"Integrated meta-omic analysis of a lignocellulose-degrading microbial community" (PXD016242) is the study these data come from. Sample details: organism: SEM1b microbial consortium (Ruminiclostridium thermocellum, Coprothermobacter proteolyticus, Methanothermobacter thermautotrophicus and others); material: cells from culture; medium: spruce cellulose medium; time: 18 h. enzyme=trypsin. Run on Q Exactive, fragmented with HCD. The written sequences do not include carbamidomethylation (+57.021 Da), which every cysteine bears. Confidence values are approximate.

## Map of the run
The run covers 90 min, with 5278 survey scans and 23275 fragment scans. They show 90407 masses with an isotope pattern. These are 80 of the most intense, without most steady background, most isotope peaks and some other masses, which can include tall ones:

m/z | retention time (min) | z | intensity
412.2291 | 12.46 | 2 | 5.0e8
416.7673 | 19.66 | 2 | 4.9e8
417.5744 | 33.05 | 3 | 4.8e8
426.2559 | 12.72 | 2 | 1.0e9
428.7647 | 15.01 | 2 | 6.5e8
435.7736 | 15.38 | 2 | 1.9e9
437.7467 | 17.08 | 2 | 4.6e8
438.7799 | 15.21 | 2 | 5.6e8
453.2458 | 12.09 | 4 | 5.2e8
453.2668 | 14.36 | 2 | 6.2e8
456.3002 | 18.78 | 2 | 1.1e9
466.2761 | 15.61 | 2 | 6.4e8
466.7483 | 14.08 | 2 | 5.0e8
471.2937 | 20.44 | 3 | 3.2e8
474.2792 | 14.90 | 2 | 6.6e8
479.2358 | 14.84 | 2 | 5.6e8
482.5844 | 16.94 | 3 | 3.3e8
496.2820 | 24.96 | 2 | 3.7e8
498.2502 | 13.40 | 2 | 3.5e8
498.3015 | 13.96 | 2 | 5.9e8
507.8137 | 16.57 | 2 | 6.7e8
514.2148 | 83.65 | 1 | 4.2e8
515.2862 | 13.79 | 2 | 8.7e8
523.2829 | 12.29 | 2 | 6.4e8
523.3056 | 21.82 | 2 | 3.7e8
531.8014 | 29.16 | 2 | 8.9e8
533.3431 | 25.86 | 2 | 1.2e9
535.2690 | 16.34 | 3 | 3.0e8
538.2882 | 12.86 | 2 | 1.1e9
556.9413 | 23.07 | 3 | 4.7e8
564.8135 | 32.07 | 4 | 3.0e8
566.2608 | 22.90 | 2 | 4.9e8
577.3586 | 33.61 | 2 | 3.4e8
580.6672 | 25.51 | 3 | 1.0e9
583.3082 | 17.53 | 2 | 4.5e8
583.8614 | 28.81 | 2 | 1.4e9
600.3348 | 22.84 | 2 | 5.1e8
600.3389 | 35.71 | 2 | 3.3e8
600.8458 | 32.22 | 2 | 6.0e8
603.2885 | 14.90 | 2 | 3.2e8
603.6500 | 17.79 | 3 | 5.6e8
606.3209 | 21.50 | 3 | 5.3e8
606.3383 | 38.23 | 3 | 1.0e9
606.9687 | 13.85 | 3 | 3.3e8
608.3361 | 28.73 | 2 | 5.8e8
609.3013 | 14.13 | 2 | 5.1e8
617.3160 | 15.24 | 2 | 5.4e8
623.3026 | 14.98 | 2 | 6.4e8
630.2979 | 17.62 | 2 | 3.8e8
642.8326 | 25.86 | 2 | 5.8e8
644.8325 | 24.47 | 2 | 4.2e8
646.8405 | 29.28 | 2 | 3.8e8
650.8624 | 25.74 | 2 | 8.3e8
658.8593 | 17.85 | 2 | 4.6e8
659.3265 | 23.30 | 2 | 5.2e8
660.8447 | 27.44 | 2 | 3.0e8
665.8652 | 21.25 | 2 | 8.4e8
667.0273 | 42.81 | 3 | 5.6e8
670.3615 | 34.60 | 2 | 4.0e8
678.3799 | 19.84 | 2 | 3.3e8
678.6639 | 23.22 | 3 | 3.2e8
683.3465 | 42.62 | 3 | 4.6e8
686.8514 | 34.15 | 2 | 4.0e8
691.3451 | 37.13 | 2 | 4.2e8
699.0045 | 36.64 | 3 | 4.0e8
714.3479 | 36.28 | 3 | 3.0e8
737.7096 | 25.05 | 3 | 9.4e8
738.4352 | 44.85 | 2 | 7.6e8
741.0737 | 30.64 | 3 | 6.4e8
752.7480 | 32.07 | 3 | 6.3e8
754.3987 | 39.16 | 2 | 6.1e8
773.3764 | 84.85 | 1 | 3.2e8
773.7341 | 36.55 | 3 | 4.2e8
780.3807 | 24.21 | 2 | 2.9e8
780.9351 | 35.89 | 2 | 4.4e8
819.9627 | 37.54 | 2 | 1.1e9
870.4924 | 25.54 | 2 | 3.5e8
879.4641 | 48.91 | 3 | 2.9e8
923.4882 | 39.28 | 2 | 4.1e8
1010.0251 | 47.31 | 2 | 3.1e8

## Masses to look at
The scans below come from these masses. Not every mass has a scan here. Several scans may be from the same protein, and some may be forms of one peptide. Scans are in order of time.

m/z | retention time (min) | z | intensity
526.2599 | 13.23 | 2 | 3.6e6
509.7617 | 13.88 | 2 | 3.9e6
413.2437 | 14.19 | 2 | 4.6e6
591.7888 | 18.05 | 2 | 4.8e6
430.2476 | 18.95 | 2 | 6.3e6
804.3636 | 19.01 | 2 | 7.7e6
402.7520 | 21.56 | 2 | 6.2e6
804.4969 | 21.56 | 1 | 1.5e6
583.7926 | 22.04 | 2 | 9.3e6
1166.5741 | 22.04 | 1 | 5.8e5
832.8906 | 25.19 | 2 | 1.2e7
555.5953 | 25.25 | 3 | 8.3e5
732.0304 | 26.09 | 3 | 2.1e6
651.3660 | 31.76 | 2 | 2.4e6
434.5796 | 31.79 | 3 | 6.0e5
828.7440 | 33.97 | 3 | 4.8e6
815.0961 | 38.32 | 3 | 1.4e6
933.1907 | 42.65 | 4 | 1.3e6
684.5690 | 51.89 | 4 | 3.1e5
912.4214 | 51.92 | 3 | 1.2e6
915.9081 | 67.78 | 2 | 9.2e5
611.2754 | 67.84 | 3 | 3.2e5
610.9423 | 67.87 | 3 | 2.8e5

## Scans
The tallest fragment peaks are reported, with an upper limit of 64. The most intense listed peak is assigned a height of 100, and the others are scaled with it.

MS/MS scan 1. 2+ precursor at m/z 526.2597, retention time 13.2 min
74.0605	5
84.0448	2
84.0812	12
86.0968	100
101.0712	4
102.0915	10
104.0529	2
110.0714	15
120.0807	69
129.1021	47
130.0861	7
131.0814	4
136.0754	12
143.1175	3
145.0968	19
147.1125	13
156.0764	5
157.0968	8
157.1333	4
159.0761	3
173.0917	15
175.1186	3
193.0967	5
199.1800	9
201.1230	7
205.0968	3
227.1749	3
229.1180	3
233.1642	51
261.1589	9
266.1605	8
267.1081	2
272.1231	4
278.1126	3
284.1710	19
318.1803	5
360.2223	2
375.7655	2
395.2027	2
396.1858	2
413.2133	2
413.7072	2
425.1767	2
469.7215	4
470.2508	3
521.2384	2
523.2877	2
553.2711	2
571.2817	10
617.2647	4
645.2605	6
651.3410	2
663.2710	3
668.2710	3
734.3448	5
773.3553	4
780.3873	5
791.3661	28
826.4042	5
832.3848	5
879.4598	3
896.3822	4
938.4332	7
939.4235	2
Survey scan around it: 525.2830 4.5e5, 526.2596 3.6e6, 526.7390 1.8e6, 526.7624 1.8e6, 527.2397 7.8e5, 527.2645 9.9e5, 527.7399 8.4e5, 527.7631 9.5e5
Identified fragments: y1+ at 147.1125, y2+ at 284.1710, y3+ at 413.2133, y5+ at 571.2817, y6+ at 734.3448, y7+ at 791.3661, y7++ at 396.1858, y8+ at 938.4332, y8++ at 469.7215, b2+ at 261.1589, b3+ at 318.1803, y1-H2O+ at 129.1021, y1-NH3+ at 130.0861, y2-H2O+ at 266.1605, y3-H2O+ at 395.2027, y5-H2O+ at 553.2711, y7-H2O+ at 773.3553, a2+ at 233.1642, int(GT-CO) at 131.0814, int(GT) at 159.0761, int(FG) at 205.0968, int(EH) at 267.1081, int(GYG) at 278.1126, int(GTEH) at 425.1767, immonium T at 74.0605, immonium E-H2O at 84.0448, immonium K-NH3 at 84.0812, immonium L/I at 86.0968, immonium H at 110.0714, immonium F at 120.0807, immonium Y at 136.0754
Ranking: {"LFGYGTEHK": "90%"}
Protein: Type I phosphodiesterase/nucleotide pyrophosphatase (Cthe_1517, A3DFL6, Acetivibrio thermocellus)

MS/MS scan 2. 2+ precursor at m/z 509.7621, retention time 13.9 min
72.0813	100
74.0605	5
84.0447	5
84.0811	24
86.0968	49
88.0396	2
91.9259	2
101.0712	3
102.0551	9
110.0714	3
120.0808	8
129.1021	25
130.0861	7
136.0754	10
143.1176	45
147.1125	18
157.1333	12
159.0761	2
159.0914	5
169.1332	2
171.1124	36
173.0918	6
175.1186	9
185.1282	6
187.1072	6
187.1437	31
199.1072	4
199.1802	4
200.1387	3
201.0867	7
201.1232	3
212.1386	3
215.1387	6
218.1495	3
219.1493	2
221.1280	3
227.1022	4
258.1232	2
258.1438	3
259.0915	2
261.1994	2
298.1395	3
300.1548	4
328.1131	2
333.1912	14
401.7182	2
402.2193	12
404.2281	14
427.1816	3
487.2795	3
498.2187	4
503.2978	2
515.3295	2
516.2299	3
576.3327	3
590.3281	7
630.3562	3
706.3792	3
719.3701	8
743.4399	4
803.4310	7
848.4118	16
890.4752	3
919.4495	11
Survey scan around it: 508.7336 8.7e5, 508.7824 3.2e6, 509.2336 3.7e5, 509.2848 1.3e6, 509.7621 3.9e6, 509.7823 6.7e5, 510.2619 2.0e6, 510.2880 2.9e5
Identified fragments: y1+ at 147.1125, y2+ at 333.1912, y3+ at 404.2281, y4+ at 503.2978, y5+ at 590.3281, y6+ at 719.3701, y7+ at 848.4118, y8+ at 919.4495, b2+ at 171.1124, b3+ at 300.1548, b5+ at 516.2299, y1-H2O+ at 129.1021, y1-NH3+ at 130.0861, b5-H2O+ at 498.2187, a2+ at 143.1176, int(AE-CO) at 173.0918, int(SV) at 187.1072, int(AE) at 201.0867, int(AW) at 258.1232, int(SVA) at 258.1438, int(EE) at 259.0915, immonium V at 72.0813, immonium E-H2O at 84.0447, immonium K-NH3 at 84.0811, immonium E at 102.0551, immonium W at 159.0914
Ranking: {"VAEESVAWK": "99%"}
Protein: Type I phosphodiesterase/nucleotide pyrophosphatase (Cthe_1517, A3DFL6, Acetivibrio thermocellus)

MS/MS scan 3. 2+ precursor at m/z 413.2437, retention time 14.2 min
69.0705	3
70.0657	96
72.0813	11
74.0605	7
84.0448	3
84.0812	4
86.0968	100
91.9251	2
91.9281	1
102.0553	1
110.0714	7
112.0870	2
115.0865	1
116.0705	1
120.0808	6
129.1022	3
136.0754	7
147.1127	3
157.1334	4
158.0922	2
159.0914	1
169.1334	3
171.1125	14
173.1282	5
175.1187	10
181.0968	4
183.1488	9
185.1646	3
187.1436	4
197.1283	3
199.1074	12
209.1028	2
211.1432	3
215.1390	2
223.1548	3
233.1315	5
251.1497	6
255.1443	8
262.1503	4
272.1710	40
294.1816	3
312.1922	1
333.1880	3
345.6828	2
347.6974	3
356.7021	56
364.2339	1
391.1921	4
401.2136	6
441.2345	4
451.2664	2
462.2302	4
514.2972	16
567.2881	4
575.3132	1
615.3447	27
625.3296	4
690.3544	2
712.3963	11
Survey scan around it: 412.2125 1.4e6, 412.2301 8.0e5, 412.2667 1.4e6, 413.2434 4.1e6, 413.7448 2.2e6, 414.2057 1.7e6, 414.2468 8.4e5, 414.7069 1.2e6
Identified fragments: y1+ at 175.1187, y2+ at 272.1710, y3+ at 401.2136, y4+ at 514.2972, y5+ at 615.3447, y6+ at 712.3963, y6++ at 356.7021, b2+ at 211.1432, b3+ at 312.1922, y1-NH3+ at 158.0922, y2-NH3+ at 255.1443, y6-H2O++ at 347.6974, b3-H2O+ at 294.1816, a2+ at 183.1488, int(PT-CO) at 171.1125, int(PT-H2O) at 181.0968, int(TI-CO) at 187.1436, int(TI-H2O) at 197.1283, int(PT) at 199.1074, int(TI) at 215.1390, int(PTIE) at 441.2345, immonium P at 70.0657, immonium T at 74.0605, immonium E-H2O at 84.0448, immonium L/I at 86.0968, immonium E at 102.0553, immonium R-NH3 at 112.0870
Ranking: {"IPTIEPR": "99%"}
Protein: Type I phosphodiesterase/nucleotide pyrophosphatase (Cthe_1517, A3DFL6, Acetivibrio thermocellus)

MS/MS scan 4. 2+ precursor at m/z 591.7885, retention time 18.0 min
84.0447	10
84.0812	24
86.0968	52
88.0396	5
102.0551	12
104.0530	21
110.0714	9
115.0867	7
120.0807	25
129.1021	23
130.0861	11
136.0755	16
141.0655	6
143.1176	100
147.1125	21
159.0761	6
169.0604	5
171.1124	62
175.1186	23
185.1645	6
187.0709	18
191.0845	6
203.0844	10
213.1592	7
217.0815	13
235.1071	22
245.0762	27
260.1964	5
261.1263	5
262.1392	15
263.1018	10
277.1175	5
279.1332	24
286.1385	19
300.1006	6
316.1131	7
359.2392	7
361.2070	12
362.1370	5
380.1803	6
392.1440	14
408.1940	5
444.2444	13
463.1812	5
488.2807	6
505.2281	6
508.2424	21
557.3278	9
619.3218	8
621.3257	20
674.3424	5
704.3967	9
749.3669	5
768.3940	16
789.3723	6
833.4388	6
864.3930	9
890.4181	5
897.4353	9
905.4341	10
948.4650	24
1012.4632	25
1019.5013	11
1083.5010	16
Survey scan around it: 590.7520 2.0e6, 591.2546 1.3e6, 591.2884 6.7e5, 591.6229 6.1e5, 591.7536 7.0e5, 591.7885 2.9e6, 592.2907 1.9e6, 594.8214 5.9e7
Identified fragments: y1+ at 147.1125, y2+ at 262.1392, y3+ at 361.2070, y4+ at 508.2424, y5+ at 621.3257, y6+ at 768.3940, y7+ at 897.4353, y8+ at 1012.4632, y9+ at 1083.5010, b2+ at 171.1124, b3+ at 286.1385, y1-H2O+ at 129.1021, y1-NH3+ at 130.0861, y4-CH4SO+ at 444.2444, y5-CH4SO+ at 557.3278, y6-CH4SO+ at 704.3967, y7-CH4SO+ at 833.4388, y8-CH4SO+ at 948.4650, y9-CH4SO+ at 1019.5013, a2+ at 143.1176, int(AD-CO) at 159.0761, int(AD) at 187.0709, int(DE-CO) at 217.0815, int(DE) at 245.0762, int(IM(ox)) at 261.1263, int(EF) at 277.1175, int(ADE) at 316.1131, int(M(ox)VD) at 362.1370, int(DEF) at 392.1440, int(FIM(ox)) at 408.1940, int(ADEF) at 463.1812, int(DEFI) at 505.2281, immonium E-H2O at 84.0447, immonium K-NH3 at 84.0812, immonium L/I at 86.0968, immonium D at 88.0396, immonium E at 102.0551, immonium M at 104.0530, immonium F at 120.0807
Ranking: {"VADEFIM(ox)VDK": "99%"}
Protein: 5-formaminoimidazole-4-carboxamide-1-(beta)-D-ribofuranosyl 5'-monophosphate synthetase (purP, O27269, Methanothermobacter thermautotrophicus)

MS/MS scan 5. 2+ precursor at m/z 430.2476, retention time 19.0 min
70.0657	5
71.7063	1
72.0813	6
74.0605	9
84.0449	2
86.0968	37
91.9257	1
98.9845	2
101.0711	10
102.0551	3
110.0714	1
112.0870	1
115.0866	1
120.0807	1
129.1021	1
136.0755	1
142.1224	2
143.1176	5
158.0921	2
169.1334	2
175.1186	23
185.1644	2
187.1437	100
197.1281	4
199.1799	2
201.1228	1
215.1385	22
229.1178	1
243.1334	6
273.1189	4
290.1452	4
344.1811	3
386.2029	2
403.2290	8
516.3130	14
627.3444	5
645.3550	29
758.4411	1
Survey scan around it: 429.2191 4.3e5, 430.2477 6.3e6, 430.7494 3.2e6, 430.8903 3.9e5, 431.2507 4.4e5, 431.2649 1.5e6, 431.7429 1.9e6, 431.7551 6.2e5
Identified fragments: y1+ at 175.1186, y2+ at 290.1452, y3+ at 403.2290, y4+ at 516.3130, y5+ at 645.3550, y6+ at 758.4411, b2+ at 215.1385, b3+ at 344.1811, y1-NH3+ at 158.0921, y2-NH3+ at 273.1189, y3-NH3+ at 386.2029, y5-H2O+ at 627.3444, b2-H2O+ at 197.1281, a1+ at 74.0605, a2+ at 187.1437, int(LD-CO) at 201.1228, int(LD) at 229.1178, int(LE) at 243.1334, immonium E-H2O at 84.0449, immonium L/I at 86.0968, immonium E at 102.0551, immonium R-NH3 at 112.0870
Ranking: {"TLELLDR": "99%"}
Protein: Type I phosphodiesterase/nucleotide pyrophosphatase (Cthe_1517, A3DFL6, Acetivibrio thermocellus)

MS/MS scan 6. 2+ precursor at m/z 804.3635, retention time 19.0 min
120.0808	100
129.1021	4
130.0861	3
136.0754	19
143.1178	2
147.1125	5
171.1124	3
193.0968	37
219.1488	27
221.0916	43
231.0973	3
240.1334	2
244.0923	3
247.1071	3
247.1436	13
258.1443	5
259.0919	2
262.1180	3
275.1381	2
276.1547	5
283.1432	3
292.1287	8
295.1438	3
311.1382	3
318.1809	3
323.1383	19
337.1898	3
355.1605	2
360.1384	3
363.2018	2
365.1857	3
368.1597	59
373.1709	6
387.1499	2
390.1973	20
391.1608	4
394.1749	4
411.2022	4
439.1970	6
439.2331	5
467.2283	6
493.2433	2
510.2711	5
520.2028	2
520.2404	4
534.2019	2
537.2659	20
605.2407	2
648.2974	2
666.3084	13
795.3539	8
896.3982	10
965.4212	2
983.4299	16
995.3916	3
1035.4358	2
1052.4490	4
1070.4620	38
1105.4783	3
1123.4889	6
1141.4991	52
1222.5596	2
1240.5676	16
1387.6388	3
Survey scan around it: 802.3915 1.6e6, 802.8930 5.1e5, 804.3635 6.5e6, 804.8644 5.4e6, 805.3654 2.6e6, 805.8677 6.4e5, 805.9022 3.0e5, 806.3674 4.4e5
Identified fragments: y1+ at 147.1125, y2+ at 276.1547, y3+ at 390.1973, y4+ at 537.2659, y5+ at 666.3084, y6+ at 795.3539, y7+ at 896.3982, y8+ at 983.4299, y9+ at 1070.4620, y10+ at 1141.4991, y11+ at 1240.5676, y12+ at 1387.6388, b2+ at 221.0916, b3+ at 368.1597, b4+ at 467.2283, y1-H2O+ at 129.1021, y1-NH3+ at 130.0861, y2-H2O+ at 258.1443, y3-NH3+ at 373.1709, y4-NH3+ at 520.2404, y5-H2O+ at 648.2974, y8-H2O+ at 965.4212, y9-H2O+ at 1052.4490, y10-H2O+ at 1123.4889, y11-H2O+ at 1222.5596, a2+ at 193.0968, a4+ at 439.2331, int(VA-CO) at 143.1178, int(VA) at 171.1124, int(FV-CO) at 219.1488, int(TE) at 231.0973, int(NE) at 244.0923, int(FV) at 247.1436, int(EE) at 259.0919, int(FN) at 262.1180, int(YF-CO) at 283.1432, int(YF) at 311.1382, int(FVA) at 318.1809, int(TEE) at 360.1384, int(EFN) at 391.1608, int(EEFN) at 520.2028, immonium F at 120.0808, immonium Y at 136.0754
Ranking: {"GYFVASSTEEFNEK": "99%"}
Protein: 5-formaminoimidazole-4-carboxamide-1-(beta)-D-ribofuranosyl 5'-monophosphate synthetase (purP, O27269, Methanothermobacter thermautotrophicus)

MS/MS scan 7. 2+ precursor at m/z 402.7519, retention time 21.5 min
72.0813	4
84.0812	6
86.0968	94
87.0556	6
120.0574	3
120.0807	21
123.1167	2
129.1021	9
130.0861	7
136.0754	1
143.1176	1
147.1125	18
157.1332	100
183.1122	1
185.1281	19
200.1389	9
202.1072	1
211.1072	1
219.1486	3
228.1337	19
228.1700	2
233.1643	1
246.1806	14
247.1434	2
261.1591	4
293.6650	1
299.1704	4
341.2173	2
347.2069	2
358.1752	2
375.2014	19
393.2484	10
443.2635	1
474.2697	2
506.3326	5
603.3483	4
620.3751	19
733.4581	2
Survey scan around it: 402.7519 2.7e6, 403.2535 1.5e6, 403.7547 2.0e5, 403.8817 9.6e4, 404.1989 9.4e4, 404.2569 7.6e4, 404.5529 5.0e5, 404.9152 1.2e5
Identified fragments: y1+ at 147.1125, y2+ at 246.1806, y3+ at 393.2484, y4+ at 506.3326, y5+ at 620.3751, y6+ at 733.4581, b2+ at 185.1281, b3+ at 299.1704, y1-H2O+ at 129.1021, y1-NH3+ at 130.0861, y2-H2O+ at 228.1700, y5-NH3+ at 603.3483, a2+ at 157.1332, int(LN-CO) at 200.1389, int(FV-CO) at 219.1486, int(LN) at 228.1337, int(LF-CO) at 233.1643, int(FV) at 247.1434, int(LF) at 261.1591, int(LNL) at 341.2173, int(NLF) at 375.2014, int(NLFV) at 474.2697, immonium V at 72.0813, immonium K-NH3 at 84.0812, immonium L/I at 86.0968, immonium N at 87.0556, immonium F at 120.0807
Ranking: {"ALNLFVK": "98%"}
Protein: Type I phosphodiesterase/nucleotide pyrophosphatase (Cthe_1517, A3DFL6, Acetivibrio thermocellus)

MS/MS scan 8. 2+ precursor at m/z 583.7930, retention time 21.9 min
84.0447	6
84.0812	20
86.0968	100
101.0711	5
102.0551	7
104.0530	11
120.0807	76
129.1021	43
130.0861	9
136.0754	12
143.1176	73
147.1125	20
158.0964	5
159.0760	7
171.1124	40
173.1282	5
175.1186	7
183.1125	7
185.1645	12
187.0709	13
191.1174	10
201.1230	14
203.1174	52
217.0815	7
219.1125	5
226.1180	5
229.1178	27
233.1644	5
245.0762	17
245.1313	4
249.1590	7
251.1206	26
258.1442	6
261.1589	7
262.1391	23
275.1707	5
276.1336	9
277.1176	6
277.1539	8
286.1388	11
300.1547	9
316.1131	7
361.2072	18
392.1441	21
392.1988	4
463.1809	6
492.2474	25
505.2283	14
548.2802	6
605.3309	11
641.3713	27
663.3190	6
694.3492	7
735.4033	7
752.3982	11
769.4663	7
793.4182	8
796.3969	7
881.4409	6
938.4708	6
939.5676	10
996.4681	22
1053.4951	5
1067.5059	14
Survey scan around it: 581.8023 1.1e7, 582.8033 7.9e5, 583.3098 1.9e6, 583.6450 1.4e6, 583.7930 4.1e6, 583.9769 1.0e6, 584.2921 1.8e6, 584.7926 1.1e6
Compared with scan 4, this peptide measures about 15.99 Da lighter. The peaks in common include scan 4's b2+, b3+, y1+, y2+ and y3+. Shifted by that mass: that scan's y4+ to 492.2474, y5+ to 605.3309, y6+ to 752.3982, y7+ to 881.4409, y8+ to 996.4681.
Identified fragments: y1+ at 147.1125, y2+ at 262.1391, y3+ at 361.2072, y4+ at 492.2474, y5+ at 605.3309, y6+ at 752.3982, y7+ at 881.4409, y8+ at 996.4681, y9+ at 1067.5059, b2+ at 171.1124, b3+ at 286.1388, y1-H2O+ at 129.1021, y1-NH3+ at 130.0861, a2+ at 143.1176, a3+ at 258.1442, int(AD-CO) at 159.0760, int(AD) at 187.0709, int(DE-CO) at 217.0815, int(FI-CO) at 233.1644, int(DE) at 245.0762, int(IM) at 245.1313, int(FI) at 261.1589, int(EF) at 277.1176, int(ADE) at 316.1131, int(DEF) at 392.1441, int(FIM) at 392.1988, int(ADEF) at 463.1809, int(DEFI) at 505.2283, immonium E-H2O at 84.0447, immonium K-NH3 at 84.0812, immonium L/I at 86.0968, immonium E at 102.0551, immonium M at 104.0530, immonium F at 120.0807
Ranking: {"VADEFIMVDK": "99%"}
Protein: 5-formaminoimidazole-4-carboxamide-1-(beta)-D-ribofuranosyl 5'-monophosphate synthetase (purP, O27269, Methanothermobacter thermautotrophicus)
Further peaks fit a co-eluting peptide: IDAATFSWQK, charge 2, m/z 583.79; its peaks: b2+ at 229.1178, y2+ at 275.1707, b3+ at 300.1547, y4+ at 548.2802, y6+ at 796.3969, y8+ at 938.4708, y9+ at 1053.4951

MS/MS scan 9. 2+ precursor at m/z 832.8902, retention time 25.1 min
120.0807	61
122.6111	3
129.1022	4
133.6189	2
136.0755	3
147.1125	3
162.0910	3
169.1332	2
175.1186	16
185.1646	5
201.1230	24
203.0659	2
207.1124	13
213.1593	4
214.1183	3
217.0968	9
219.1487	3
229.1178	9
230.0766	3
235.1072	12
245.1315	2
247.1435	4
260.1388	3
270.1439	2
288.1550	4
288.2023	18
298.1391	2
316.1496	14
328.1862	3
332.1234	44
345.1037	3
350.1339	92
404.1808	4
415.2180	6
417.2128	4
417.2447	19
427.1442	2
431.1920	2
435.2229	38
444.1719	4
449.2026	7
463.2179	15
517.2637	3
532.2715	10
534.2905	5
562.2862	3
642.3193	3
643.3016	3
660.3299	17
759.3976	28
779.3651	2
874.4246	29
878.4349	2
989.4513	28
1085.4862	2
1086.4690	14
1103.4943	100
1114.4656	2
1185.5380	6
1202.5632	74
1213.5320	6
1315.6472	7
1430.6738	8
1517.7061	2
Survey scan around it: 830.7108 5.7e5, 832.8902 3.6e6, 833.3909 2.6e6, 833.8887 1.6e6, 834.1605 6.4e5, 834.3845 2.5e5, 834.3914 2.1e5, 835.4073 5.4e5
Identified fragments: y1+ at 175.1186, y2+ at 288.2023, y3+ at 417.2447, y4+ at 532.2715, y5+ at 660.3299, y6+ at 759.3976, y7+ at 874.4246, y8+ at 989.4513, y9+ at 1103.4943, y10+ at 1202.5632, y11+ at 1315.6472, y12+ at 1430.6738, y13+ at 1517.7061, b2+ at 235.1072, b3+ at 350.1339, b4+ at 463.2179, b5+ at 562.2862, y5-H2O+ at 642.3193, y5-NH3+ at 643.3016, y9-H2O+ at 1085.4862, y9-NH3+ at 1086.4690, y10-NH3+ at 1185.5380, b2-H2O+ at 217.0968, b3-H2O+ at 332.1234, a2+ at 207.1124, a4+ at 435.2229, a5+ at 534.2905, int(IV-CO) at 185.1646, int(DI-CO) at 201.1230, int(SD) at 203.0659, int(IV) at 213.1593, int(VN) at 214.1183, int(DI) at 229.1178, int(ND) at 230.0766, int(SDI-H2O) at 298.1391, int(SDI) at 316.1496, int(DIV) at 328.1862, int(NDD) at 345.1037, int(SDIV) at 415.2180, int(VNDD) at 444.1719, immonium F at 120.0807
Ranking: {"FSDIVNDDVQDELR": "99%"}
Protein: 5-formaminoimidazole-4-carboxamide-1-(beta)-D-ribofuranosyl 5'-monophosphate synthetase (purP, O27269, Methanothermobacter thermautotrophicus)

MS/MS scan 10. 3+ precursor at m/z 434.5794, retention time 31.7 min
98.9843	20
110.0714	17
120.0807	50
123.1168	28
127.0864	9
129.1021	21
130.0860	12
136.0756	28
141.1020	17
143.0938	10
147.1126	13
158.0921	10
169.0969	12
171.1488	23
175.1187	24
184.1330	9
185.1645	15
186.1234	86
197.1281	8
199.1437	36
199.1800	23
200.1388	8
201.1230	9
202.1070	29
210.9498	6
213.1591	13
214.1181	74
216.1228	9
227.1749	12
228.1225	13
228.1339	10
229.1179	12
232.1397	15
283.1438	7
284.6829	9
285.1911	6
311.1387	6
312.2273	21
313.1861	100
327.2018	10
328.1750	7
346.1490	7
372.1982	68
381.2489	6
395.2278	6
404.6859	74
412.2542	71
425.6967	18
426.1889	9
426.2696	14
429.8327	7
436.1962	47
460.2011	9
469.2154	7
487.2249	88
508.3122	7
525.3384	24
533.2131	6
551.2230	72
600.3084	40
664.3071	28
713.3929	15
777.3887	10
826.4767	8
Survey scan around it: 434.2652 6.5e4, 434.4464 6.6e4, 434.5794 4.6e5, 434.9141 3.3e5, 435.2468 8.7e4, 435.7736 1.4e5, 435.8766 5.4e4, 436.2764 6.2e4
Identified fragments: y1+ at 175.1187, y2+ at 232.1397, y4+ at 436.1962, y5+ at 551.2230, y6+ at 664.3071, y7+ at 777.3887, b2+ at 214.1181, b3+ at 313.1861, b4+ at 412.2542, b5+ at 525.3384, y1-NH3+ at 158.0921, y4-CH4SO+ at 372.1982, y5-CH4SO+ at 487.2249, y5-H2O+ at 533.2131, y6-CH4SO+ at 600.3084, y7-CH4SO+ at 713.3929, y8-CH4SO+ at 826.4767, b4-NH3+ at 395.2278, b5-NH3+ at 508.3122, a2+ at 186.1234, a3+ at 285.1911, int(VVI) at 312.2273
Ranking: {"NVVVILLDGM(ox)GR": "99%"}
Protein: Type I phosphodiesterase/nucleotide pyrophosphatase (Cthe_1517, A3DFL6, Acetivibrio thermocellus)

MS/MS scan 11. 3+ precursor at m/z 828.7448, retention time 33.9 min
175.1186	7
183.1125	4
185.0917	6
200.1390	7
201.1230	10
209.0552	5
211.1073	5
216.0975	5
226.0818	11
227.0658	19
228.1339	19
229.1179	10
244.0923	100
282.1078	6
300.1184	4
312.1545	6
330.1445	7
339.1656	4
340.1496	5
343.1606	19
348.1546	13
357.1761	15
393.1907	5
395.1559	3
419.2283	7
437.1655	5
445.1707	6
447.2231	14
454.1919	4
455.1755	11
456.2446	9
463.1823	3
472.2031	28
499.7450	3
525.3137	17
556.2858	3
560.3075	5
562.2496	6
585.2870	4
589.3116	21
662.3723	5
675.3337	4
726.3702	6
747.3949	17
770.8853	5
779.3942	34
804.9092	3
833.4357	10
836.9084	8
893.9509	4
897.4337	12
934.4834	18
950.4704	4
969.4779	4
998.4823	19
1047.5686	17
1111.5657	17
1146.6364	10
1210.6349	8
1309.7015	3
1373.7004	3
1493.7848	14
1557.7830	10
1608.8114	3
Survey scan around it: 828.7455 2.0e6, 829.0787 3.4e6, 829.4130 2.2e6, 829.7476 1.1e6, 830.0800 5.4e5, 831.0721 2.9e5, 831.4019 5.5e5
Identified fragments: y1+ at 175.1186, y3+ at 393.1907, y5+ at 589.3116, y6+ at 726.3702, y8+ at 897.4337, y9+ at 998.4823, y9++ at 499.7450, y10+ at 1111.5657, y10++ at 556.2858, y11+ at 1210.6349, y12+ at 1373.7004, y14+ at 1557.7830, y14++ at 779.3942, y15++ at 836.9084, y17++ at 950.4704, b2+ at 244.0923, b3+ at 357.1761, b4+ at 472.2031, b5+ at 585.2870, y5-CH4SO+ at 525.3137, y6-CH4SO+ at 662.3723, y8-CH4SO+ at 833.4357, y9-CH4SO+ at 934.4834, y10-CH4SO+ at 1047.5686, y11-CH4SO+ at 1146.6364, y12-CH4SO+ at 1309.7015, y14-CH4SO+ at 1493.7848, y14-CH4SO++ at 747.3949, y14-NH3++ at 770.8853, y15-CH4SO+ at 1608.8114, y15-CH4SO++ at 804.9092, b2-H2O+ at 226.0818, b2-NH3+ at 227.0658, b3-H2O+ at 339.1656, b3-NH3+ at 340.1496, b4-H2O+ at 454.1919, b4-NH3+ at 455.1755, a2+ at 216.0975, int(PS) at 185.0917, int(IN-CO) at 200.1390, int(LD-CO) at 201.1230, int(IN) at 228.1339, int(LD) at 229.1179, int(DPS-H2O) at 282.1078, int(DPS) at 300.1184, int(PSY-H2O) at 330.1445, int(DIN) at 343.1606, int(PSY) at 348.1546, int(PSYV) at 447.2231, int(LDIN) at 456.2446, int(DPSY) at 463.1823, int(PSYVI) at 560.3075
Ranking: {"DQLDINLDPSYVITGNHPVAM(ox)R": "99%"}
Protein: 5-formaminoimidazole-4-carboxamide-1-(beta)-D-ribofuranosyl 5'-monophosphate synthetase (purP, O27269, Methanothermobacter thermautotrophicus)

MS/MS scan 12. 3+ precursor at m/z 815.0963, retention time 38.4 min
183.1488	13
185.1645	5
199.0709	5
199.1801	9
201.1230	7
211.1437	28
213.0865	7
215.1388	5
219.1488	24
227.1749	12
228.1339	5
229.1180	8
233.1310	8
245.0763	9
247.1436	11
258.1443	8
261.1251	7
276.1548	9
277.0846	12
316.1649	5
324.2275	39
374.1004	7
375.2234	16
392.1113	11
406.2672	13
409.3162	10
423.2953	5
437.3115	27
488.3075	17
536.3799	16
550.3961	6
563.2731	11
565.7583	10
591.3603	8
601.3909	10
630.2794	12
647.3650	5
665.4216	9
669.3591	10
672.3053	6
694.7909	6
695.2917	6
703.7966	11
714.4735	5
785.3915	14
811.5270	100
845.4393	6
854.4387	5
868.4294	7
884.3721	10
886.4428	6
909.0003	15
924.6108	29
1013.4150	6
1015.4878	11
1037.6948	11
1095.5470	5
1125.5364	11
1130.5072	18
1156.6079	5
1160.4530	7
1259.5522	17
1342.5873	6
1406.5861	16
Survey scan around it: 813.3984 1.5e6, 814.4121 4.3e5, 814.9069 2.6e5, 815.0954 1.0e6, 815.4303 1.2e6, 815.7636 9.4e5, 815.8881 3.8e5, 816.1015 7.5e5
Identified fragments: y2+ at 276.1548, y3+ at 375.2234, y4+ at 488.3075, y5+ at 601.3909, y6+ at 714.4735, y7+ at 811.5270, y7++ at 406.2672, y8+ at 924.6108, y9+ at 1037.6948, b2+ at 247.1436, b7+ at 672.3053, b8+ at 785.3915, b9+ at 886.4428, b10+ at 1015.4878, b11+ at 1130.5072, b11++ at 565.7583, b12+ at 1259.5522, b12++ at 630.2794, b13+ at 1406.5861, b13++ at 703.7966, y2-H2O+ at 258.1443, b3-H2O+ at 316.1649, b9-H2O+ at 868.4294, b13-CH4SO+ at 1342.5873, b13-H2O++ at 694.7909, a2+ at 219.1488, int(IP-CO) at 183.1488, int(II-CO) at 199.1801, int(VE-CO) at 201.1230, int(IP) at 211.1437, int(LT) at 215.1388, int(II) at 227.1749, int(GGL) at 228.1339, int(VE) at 229.1180, int(M(ox)I-CO) at 233.1310, int(ED) at 245.0763, int(M(ox)I) at 261.1251, int(EM(ox)) at 277.0846, int(IIP) at 324.2275, int(DEM(ox)-H2O) at 374.1004, int(DEM(ox)) at 392.1113, int(IIPL) at 437.3115, int(PLIIV) at 536.3799, int(PLIIVE) at 665.4216, b13-H2O++ isotope at 695.2917
Ranking: {"FVSSHGGLTEDEM(ox)IIPLIIVEK": "99%"}
Protein: Type I phosphodiesterase/nucleotide pyrophosphatase (Cthe_1517, A3DFL6, Acetivibrio thermocellus)

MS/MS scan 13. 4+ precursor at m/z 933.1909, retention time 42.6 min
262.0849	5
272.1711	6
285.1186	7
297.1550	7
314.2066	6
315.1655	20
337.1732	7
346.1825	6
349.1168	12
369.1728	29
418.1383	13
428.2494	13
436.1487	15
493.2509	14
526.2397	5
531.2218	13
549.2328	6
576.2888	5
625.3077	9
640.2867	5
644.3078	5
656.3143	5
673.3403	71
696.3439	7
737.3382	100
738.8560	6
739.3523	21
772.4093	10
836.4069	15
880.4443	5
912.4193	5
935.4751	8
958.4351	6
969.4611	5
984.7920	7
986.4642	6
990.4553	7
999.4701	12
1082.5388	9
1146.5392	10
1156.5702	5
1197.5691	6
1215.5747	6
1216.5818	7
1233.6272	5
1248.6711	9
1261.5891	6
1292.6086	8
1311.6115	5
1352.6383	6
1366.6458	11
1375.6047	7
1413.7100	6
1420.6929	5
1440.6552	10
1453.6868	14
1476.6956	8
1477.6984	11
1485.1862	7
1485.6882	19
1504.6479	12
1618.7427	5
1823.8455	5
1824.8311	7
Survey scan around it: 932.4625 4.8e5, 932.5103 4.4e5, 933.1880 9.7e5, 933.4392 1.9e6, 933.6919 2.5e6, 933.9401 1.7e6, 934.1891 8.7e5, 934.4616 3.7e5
Identified fragments: y3+ at 346.1825, y4+ at 493.2509, y5+ at 640.2867, y6+ at 737.3382, y6++ at 369.1728, y7+ at 836.4069, y8+ at 999.4701, y9+ at 1146.5392, y11+ at 1375.6047, y12+ at 1504.6479, y24+++ at 912.4193, y26++ at 1485.1862, y26+++ at 990.4553, b3+ at 349.1168, b4+ at 436.1487, b5+ at 549.2328, b24++ at 1292.6086, y5-CH4SO+ at 576.2888, y6-CH4SO+ at 673.3403, y6-CH4SO++ at 337.1732, y7-CH4SO+ at 772.4093, y8-CH4SO+ at 935.4751, y9-CH4SO+ at 1082.5388, y10-CH4SO+ at 1197.5691, y11-CH4SO+ at 1311.6115, y12-CH4SO+ at 1440.6552, b3-CH4SO+ at 285.1186, b4-H2O+ at 418.1383, b5-H2O+ at 531.2218, b6-H2O+ at 644.3078, int(M(ox)N) at 262.0849, int(NSI-H2O) at 297.1550, int(SII) at 314.2066, int(NSI) at 315.1655, int(NSII) at 428.2494, int(PHGSF) at 526.2397, int(PHGSFV) at 625.3077, y26++ isotope at 1485.6882
Ranking: {"SM(ox)NSIIVPHGSFVAYAGLDHIENDFYVPM(ox)FGNR": "90%"}
Protein: 5-formaminoimidazole-4-carboxamide-1-(beta)-D-ribofuranosyl 5'-monophosphate synthetase (purP, O27269, Methanothermobacter thermautotrophicus)

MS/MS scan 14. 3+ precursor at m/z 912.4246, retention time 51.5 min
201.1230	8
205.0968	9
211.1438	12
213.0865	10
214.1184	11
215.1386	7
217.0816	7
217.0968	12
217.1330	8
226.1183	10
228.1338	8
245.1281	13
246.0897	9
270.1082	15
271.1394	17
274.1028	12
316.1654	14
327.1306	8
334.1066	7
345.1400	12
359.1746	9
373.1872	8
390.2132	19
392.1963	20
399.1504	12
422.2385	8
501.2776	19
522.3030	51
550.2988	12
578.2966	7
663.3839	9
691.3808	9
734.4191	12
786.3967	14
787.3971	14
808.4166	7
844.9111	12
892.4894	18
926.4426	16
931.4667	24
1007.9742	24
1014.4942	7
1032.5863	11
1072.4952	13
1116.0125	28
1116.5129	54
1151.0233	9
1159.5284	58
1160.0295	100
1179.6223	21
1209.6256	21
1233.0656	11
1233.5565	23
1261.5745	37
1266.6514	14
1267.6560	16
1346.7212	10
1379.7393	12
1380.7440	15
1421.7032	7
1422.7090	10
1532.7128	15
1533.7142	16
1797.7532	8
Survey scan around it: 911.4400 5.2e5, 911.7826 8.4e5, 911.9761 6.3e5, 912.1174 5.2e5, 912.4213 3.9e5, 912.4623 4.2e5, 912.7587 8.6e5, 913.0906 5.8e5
Identified fragments: y4+ at 522.3030, y7+ at 931.4667, y13+ at 1532.7128, y14++ at 844.9111, y15++ at 926.4426, y16++ at 1007.9742, y17++ at 1072.4952, y18++ at 1116.0125, y19++ at 1159.5284, y20++ at 1233.0656, y21++ at 1261.5745, b3+ at 214.1184, b4+ at 271.1394, y10-NH3+ at 1233.5565, y19-NH3++ at 1151.0233, y18++ isotope at 1116.5129, y19++ isotope at 1160.0295, y13+ isotope at 1533.7142
Ranking: {"GGVGFSSEYYRPGQGFDFFDSIFR": "90%"}
Protein: Chaperone protein DnaJ (dnaJ, B5Y7H3, Coprothermobacter proteolyticus)

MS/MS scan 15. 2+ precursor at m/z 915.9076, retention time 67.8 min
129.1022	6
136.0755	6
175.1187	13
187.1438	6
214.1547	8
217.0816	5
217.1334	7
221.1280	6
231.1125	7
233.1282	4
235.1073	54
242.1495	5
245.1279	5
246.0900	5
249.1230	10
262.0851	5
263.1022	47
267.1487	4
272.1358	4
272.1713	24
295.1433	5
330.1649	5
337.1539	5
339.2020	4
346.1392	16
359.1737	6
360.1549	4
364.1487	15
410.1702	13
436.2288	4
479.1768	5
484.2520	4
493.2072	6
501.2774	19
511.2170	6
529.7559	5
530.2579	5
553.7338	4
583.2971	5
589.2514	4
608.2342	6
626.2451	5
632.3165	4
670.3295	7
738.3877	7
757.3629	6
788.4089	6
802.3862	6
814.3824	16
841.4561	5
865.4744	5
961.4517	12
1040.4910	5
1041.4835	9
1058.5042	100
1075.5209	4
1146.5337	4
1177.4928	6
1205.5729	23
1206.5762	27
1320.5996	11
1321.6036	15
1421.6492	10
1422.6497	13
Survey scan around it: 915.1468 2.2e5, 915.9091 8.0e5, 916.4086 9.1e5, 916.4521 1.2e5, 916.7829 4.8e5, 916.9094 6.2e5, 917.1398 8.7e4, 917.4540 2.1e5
Identified fragments: y1+ at 175.1187, y3+ at 436.2288, y4+ at 583.2971, y5+ at 670.3295, y6+ at 757.3629, y7+ at 814.3824, y8+ at 961.4517, y9+ at 1058.5042, y9++ at 529.7559, y10+ at 1205.5729, y11+ at 1320.5996, y12+ at 1421.6492, b2+ at 263.1022, b3+ at 410.1702, b4+ at 511.2170, b5+ at 626.2451, y2-NH3+ at 272.1358, y9-H2O+ at 1040.4910, y9-NH3+ at 1041.4835, b4-H2O+ at 493.2072, b5-H2O+ at 608.2342, a2+ at 235.1073, int(TD) at 217.0816, int(FP-CO) at 217.1334, int(FT-CO) at 221.1280, int(FT-H2O) at 231.1125, int(FP) at 245.1279, int(FT) at 249.1230, int(FF-CO) at 267.1487, int(FF) at 295.1433, int(FTD-H2O) at 346.1392, int(DFP) at 360.1549, int(FTD) at 364.1487, y9++ isotope at 530.2579, y10+ isotope at 1206.5762, y11+ isotope at 1321.6036, y12+ isotope at 1422.6497
Ranking: {"DFFTDFPFGSSFFNR": "99%"}
Protein: Chaperone protein DnaJ (dnaJ, B5Y7H3, Coprothermobacter proteolyticus)

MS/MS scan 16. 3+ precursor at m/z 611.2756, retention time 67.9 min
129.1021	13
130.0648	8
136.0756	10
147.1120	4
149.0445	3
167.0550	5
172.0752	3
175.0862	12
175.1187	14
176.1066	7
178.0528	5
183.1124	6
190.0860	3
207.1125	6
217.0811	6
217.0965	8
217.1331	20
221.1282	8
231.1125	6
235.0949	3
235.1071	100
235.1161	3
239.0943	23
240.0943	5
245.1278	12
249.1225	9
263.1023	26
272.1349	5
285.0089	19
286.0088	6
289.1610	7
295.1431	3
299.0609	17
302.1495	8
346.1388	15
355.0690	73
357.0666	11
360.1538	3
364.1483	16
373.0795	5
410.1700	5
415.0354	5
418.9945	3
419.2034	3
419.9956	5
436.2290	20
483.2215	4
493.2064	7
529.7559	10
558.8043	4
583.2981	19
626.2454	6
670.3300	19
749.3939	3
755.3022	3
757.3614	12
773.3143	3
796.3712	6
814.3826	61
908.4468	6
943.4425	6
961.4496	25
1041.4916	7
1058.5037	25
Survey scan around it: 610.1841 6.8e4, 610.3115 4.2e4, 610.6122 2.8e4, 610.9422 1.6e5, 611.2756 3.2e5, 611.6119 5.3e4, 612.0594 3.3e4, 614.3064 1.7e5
Identified fragments: y1+ at 175.1187, y2+ at 289.1610, y3+ at 436.2290, y4+ at 583.2981, y5+ at 670.3300, y6+ at 757.3614, y7+ at 814.3826, y8+ at 961.4496, y9+ at 1058.5037, y9++ at 529.7559, b2+ at 263.1023, b3+ at 410.1700, b5+ at 626.2454, b6+ at 773.3143, y2-NH3+ at 272.1349, y3-NH3+ at 419.2034, y7-H2O+ at 796.3712, y8-H2O+ at 943.4425, b4-H2O+ at 493.2064, b6-H2O+ at 755.3022, a2+ at 235.1071, int(TD) at 217.0811, int(FP-CO) at 217.1331, int(FT-CO) at 221.1282, int(FT-H2O) at 231.1125, int(FP) at 245.1278, int(FT) at 249.1225, int(FF) at 295.1431, int(PFG) at 302.1495, int(FTD-H2O) at 346.1388, int(DFP) at 360.1538, int(FTD) at 364.1483
Ranking: {"DFFTDFPFGSSFFNR selected as M+1": "99%"}
Protein: Chaperone protein DnaJ (dnaJ, B5Y7H3, Coprothermobacter proteolyticus)

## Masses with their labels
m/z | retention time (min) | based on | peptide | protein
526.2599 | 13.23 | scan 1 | LFGYGTEHK | Type I phosphodiesterase/nucleotide pyrophosphatase (A3DFL6)
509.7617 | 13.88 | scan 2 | VAEESVAWK | Type I phosphodiesterase/nucleotide pyrophosphatase (A3DFL6)
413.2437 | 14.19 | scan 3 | IPTIEPR | Type I phosphodiesterase/nucleotide pyrophosphatase (A3DFL6)
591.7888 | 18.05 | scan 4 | VADEFIM(ox)VDK | purP
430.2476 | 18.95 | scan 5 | TLELLDR | Type I phosphodiesterase/nucleotide pyrophosphatase (A3DFL6)
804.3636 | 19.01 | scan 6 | GYFVASSTEEFNEK | purP
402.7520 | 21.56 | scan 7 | ALNLFVK | Type I phosphodiesterase/nucleotide pyrophosphatase (A3DFL6)
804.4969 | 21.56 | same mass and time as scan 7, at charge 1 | ALNLFVK | Type I phosphodiesterase/nucleotide pyrophosphatase (A3DFL6)
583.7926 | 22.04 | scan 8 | VADEFIMVDK | purP
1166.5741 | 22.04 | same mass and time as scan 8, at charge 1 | VADEFIMVDK | purP
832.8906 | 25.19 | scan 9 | FSDIVNDDVQDELR | purP
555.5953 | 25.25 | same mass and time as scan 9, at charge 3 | FSDIVNDDVQDELR | purP
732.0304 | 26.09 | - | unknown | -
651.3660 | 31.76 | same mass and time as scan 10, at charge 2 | NVVVILLDGM(ox)GR | Type I phosphodiesterase/nucleotide pyrophosphatase (A3DFL6)
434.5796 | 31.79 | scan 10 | NVVVILLDGM(ox)GR | Type I phosphodiesterase/nucleotide pyrophosphatase (A3DFL6)
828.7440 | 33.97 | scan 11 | DQLDINLDPSYVITGNHPVAM(ox)R | purP
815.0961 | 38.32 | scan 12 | FVSSHGGLTEDEM(ox)IIPLIIVEK | Type I phosphodiesterase/nucleotide pyrophosphatase (A3DFL6)
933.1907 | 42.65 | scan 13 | SM(ox)NSIIVPHGSFVAYAGLDHIENDFYVPM(ox)FGNR | purP
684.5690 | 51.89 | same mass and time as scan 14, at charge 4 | GGVGFSSEYYRPGQGFDFFDSIFR | dnaJ
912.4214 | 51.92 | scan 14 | GGVGFSSEYYRPGQGFDFFDSIFR | dnaJ
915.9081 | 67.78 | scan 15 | DFFTDFPFGSSFFNR | dnaJ
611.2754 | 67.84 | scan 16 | DFFTDFPFGSSFFNR selected as M+1 | dnaJ
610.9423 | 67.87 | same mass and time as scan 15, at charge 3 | DFFTDFPFGSSFFNR | dnaJ

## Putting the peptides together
- Scans 1, 2, 3, 5, 7, 10 and 12: 7 peptides of Type I phosphodiesterase/nucleotide pyrophosphatase (Cthe_1517, A3DFL6, Acetivibrio thermocellus). These scans cover residues 33-39, 47-58, 133-141, 265-278, 310-318 and 347-368 of its 369 residues.
- Scans 4, 6, 8, 9, 11 and 13: 5 peptides of 5-formaminoimidazole-4-carboxamide-1-(beta)-D-ribofuranosyl 5'-monophosphate synthetase (purP, O27269, Methanothermobacter thermautotrophicus). These scans cover residues 62-118, 167-180 and 245-266 of its 363 residues.
- Scans 14, 15 and 16: 2 peptides of Chaperone protein DnaJ (dnaJ, B5Y7H3, Coprothermobacter proteolyticus). These scans cover residues 70-108 of its 366 residues.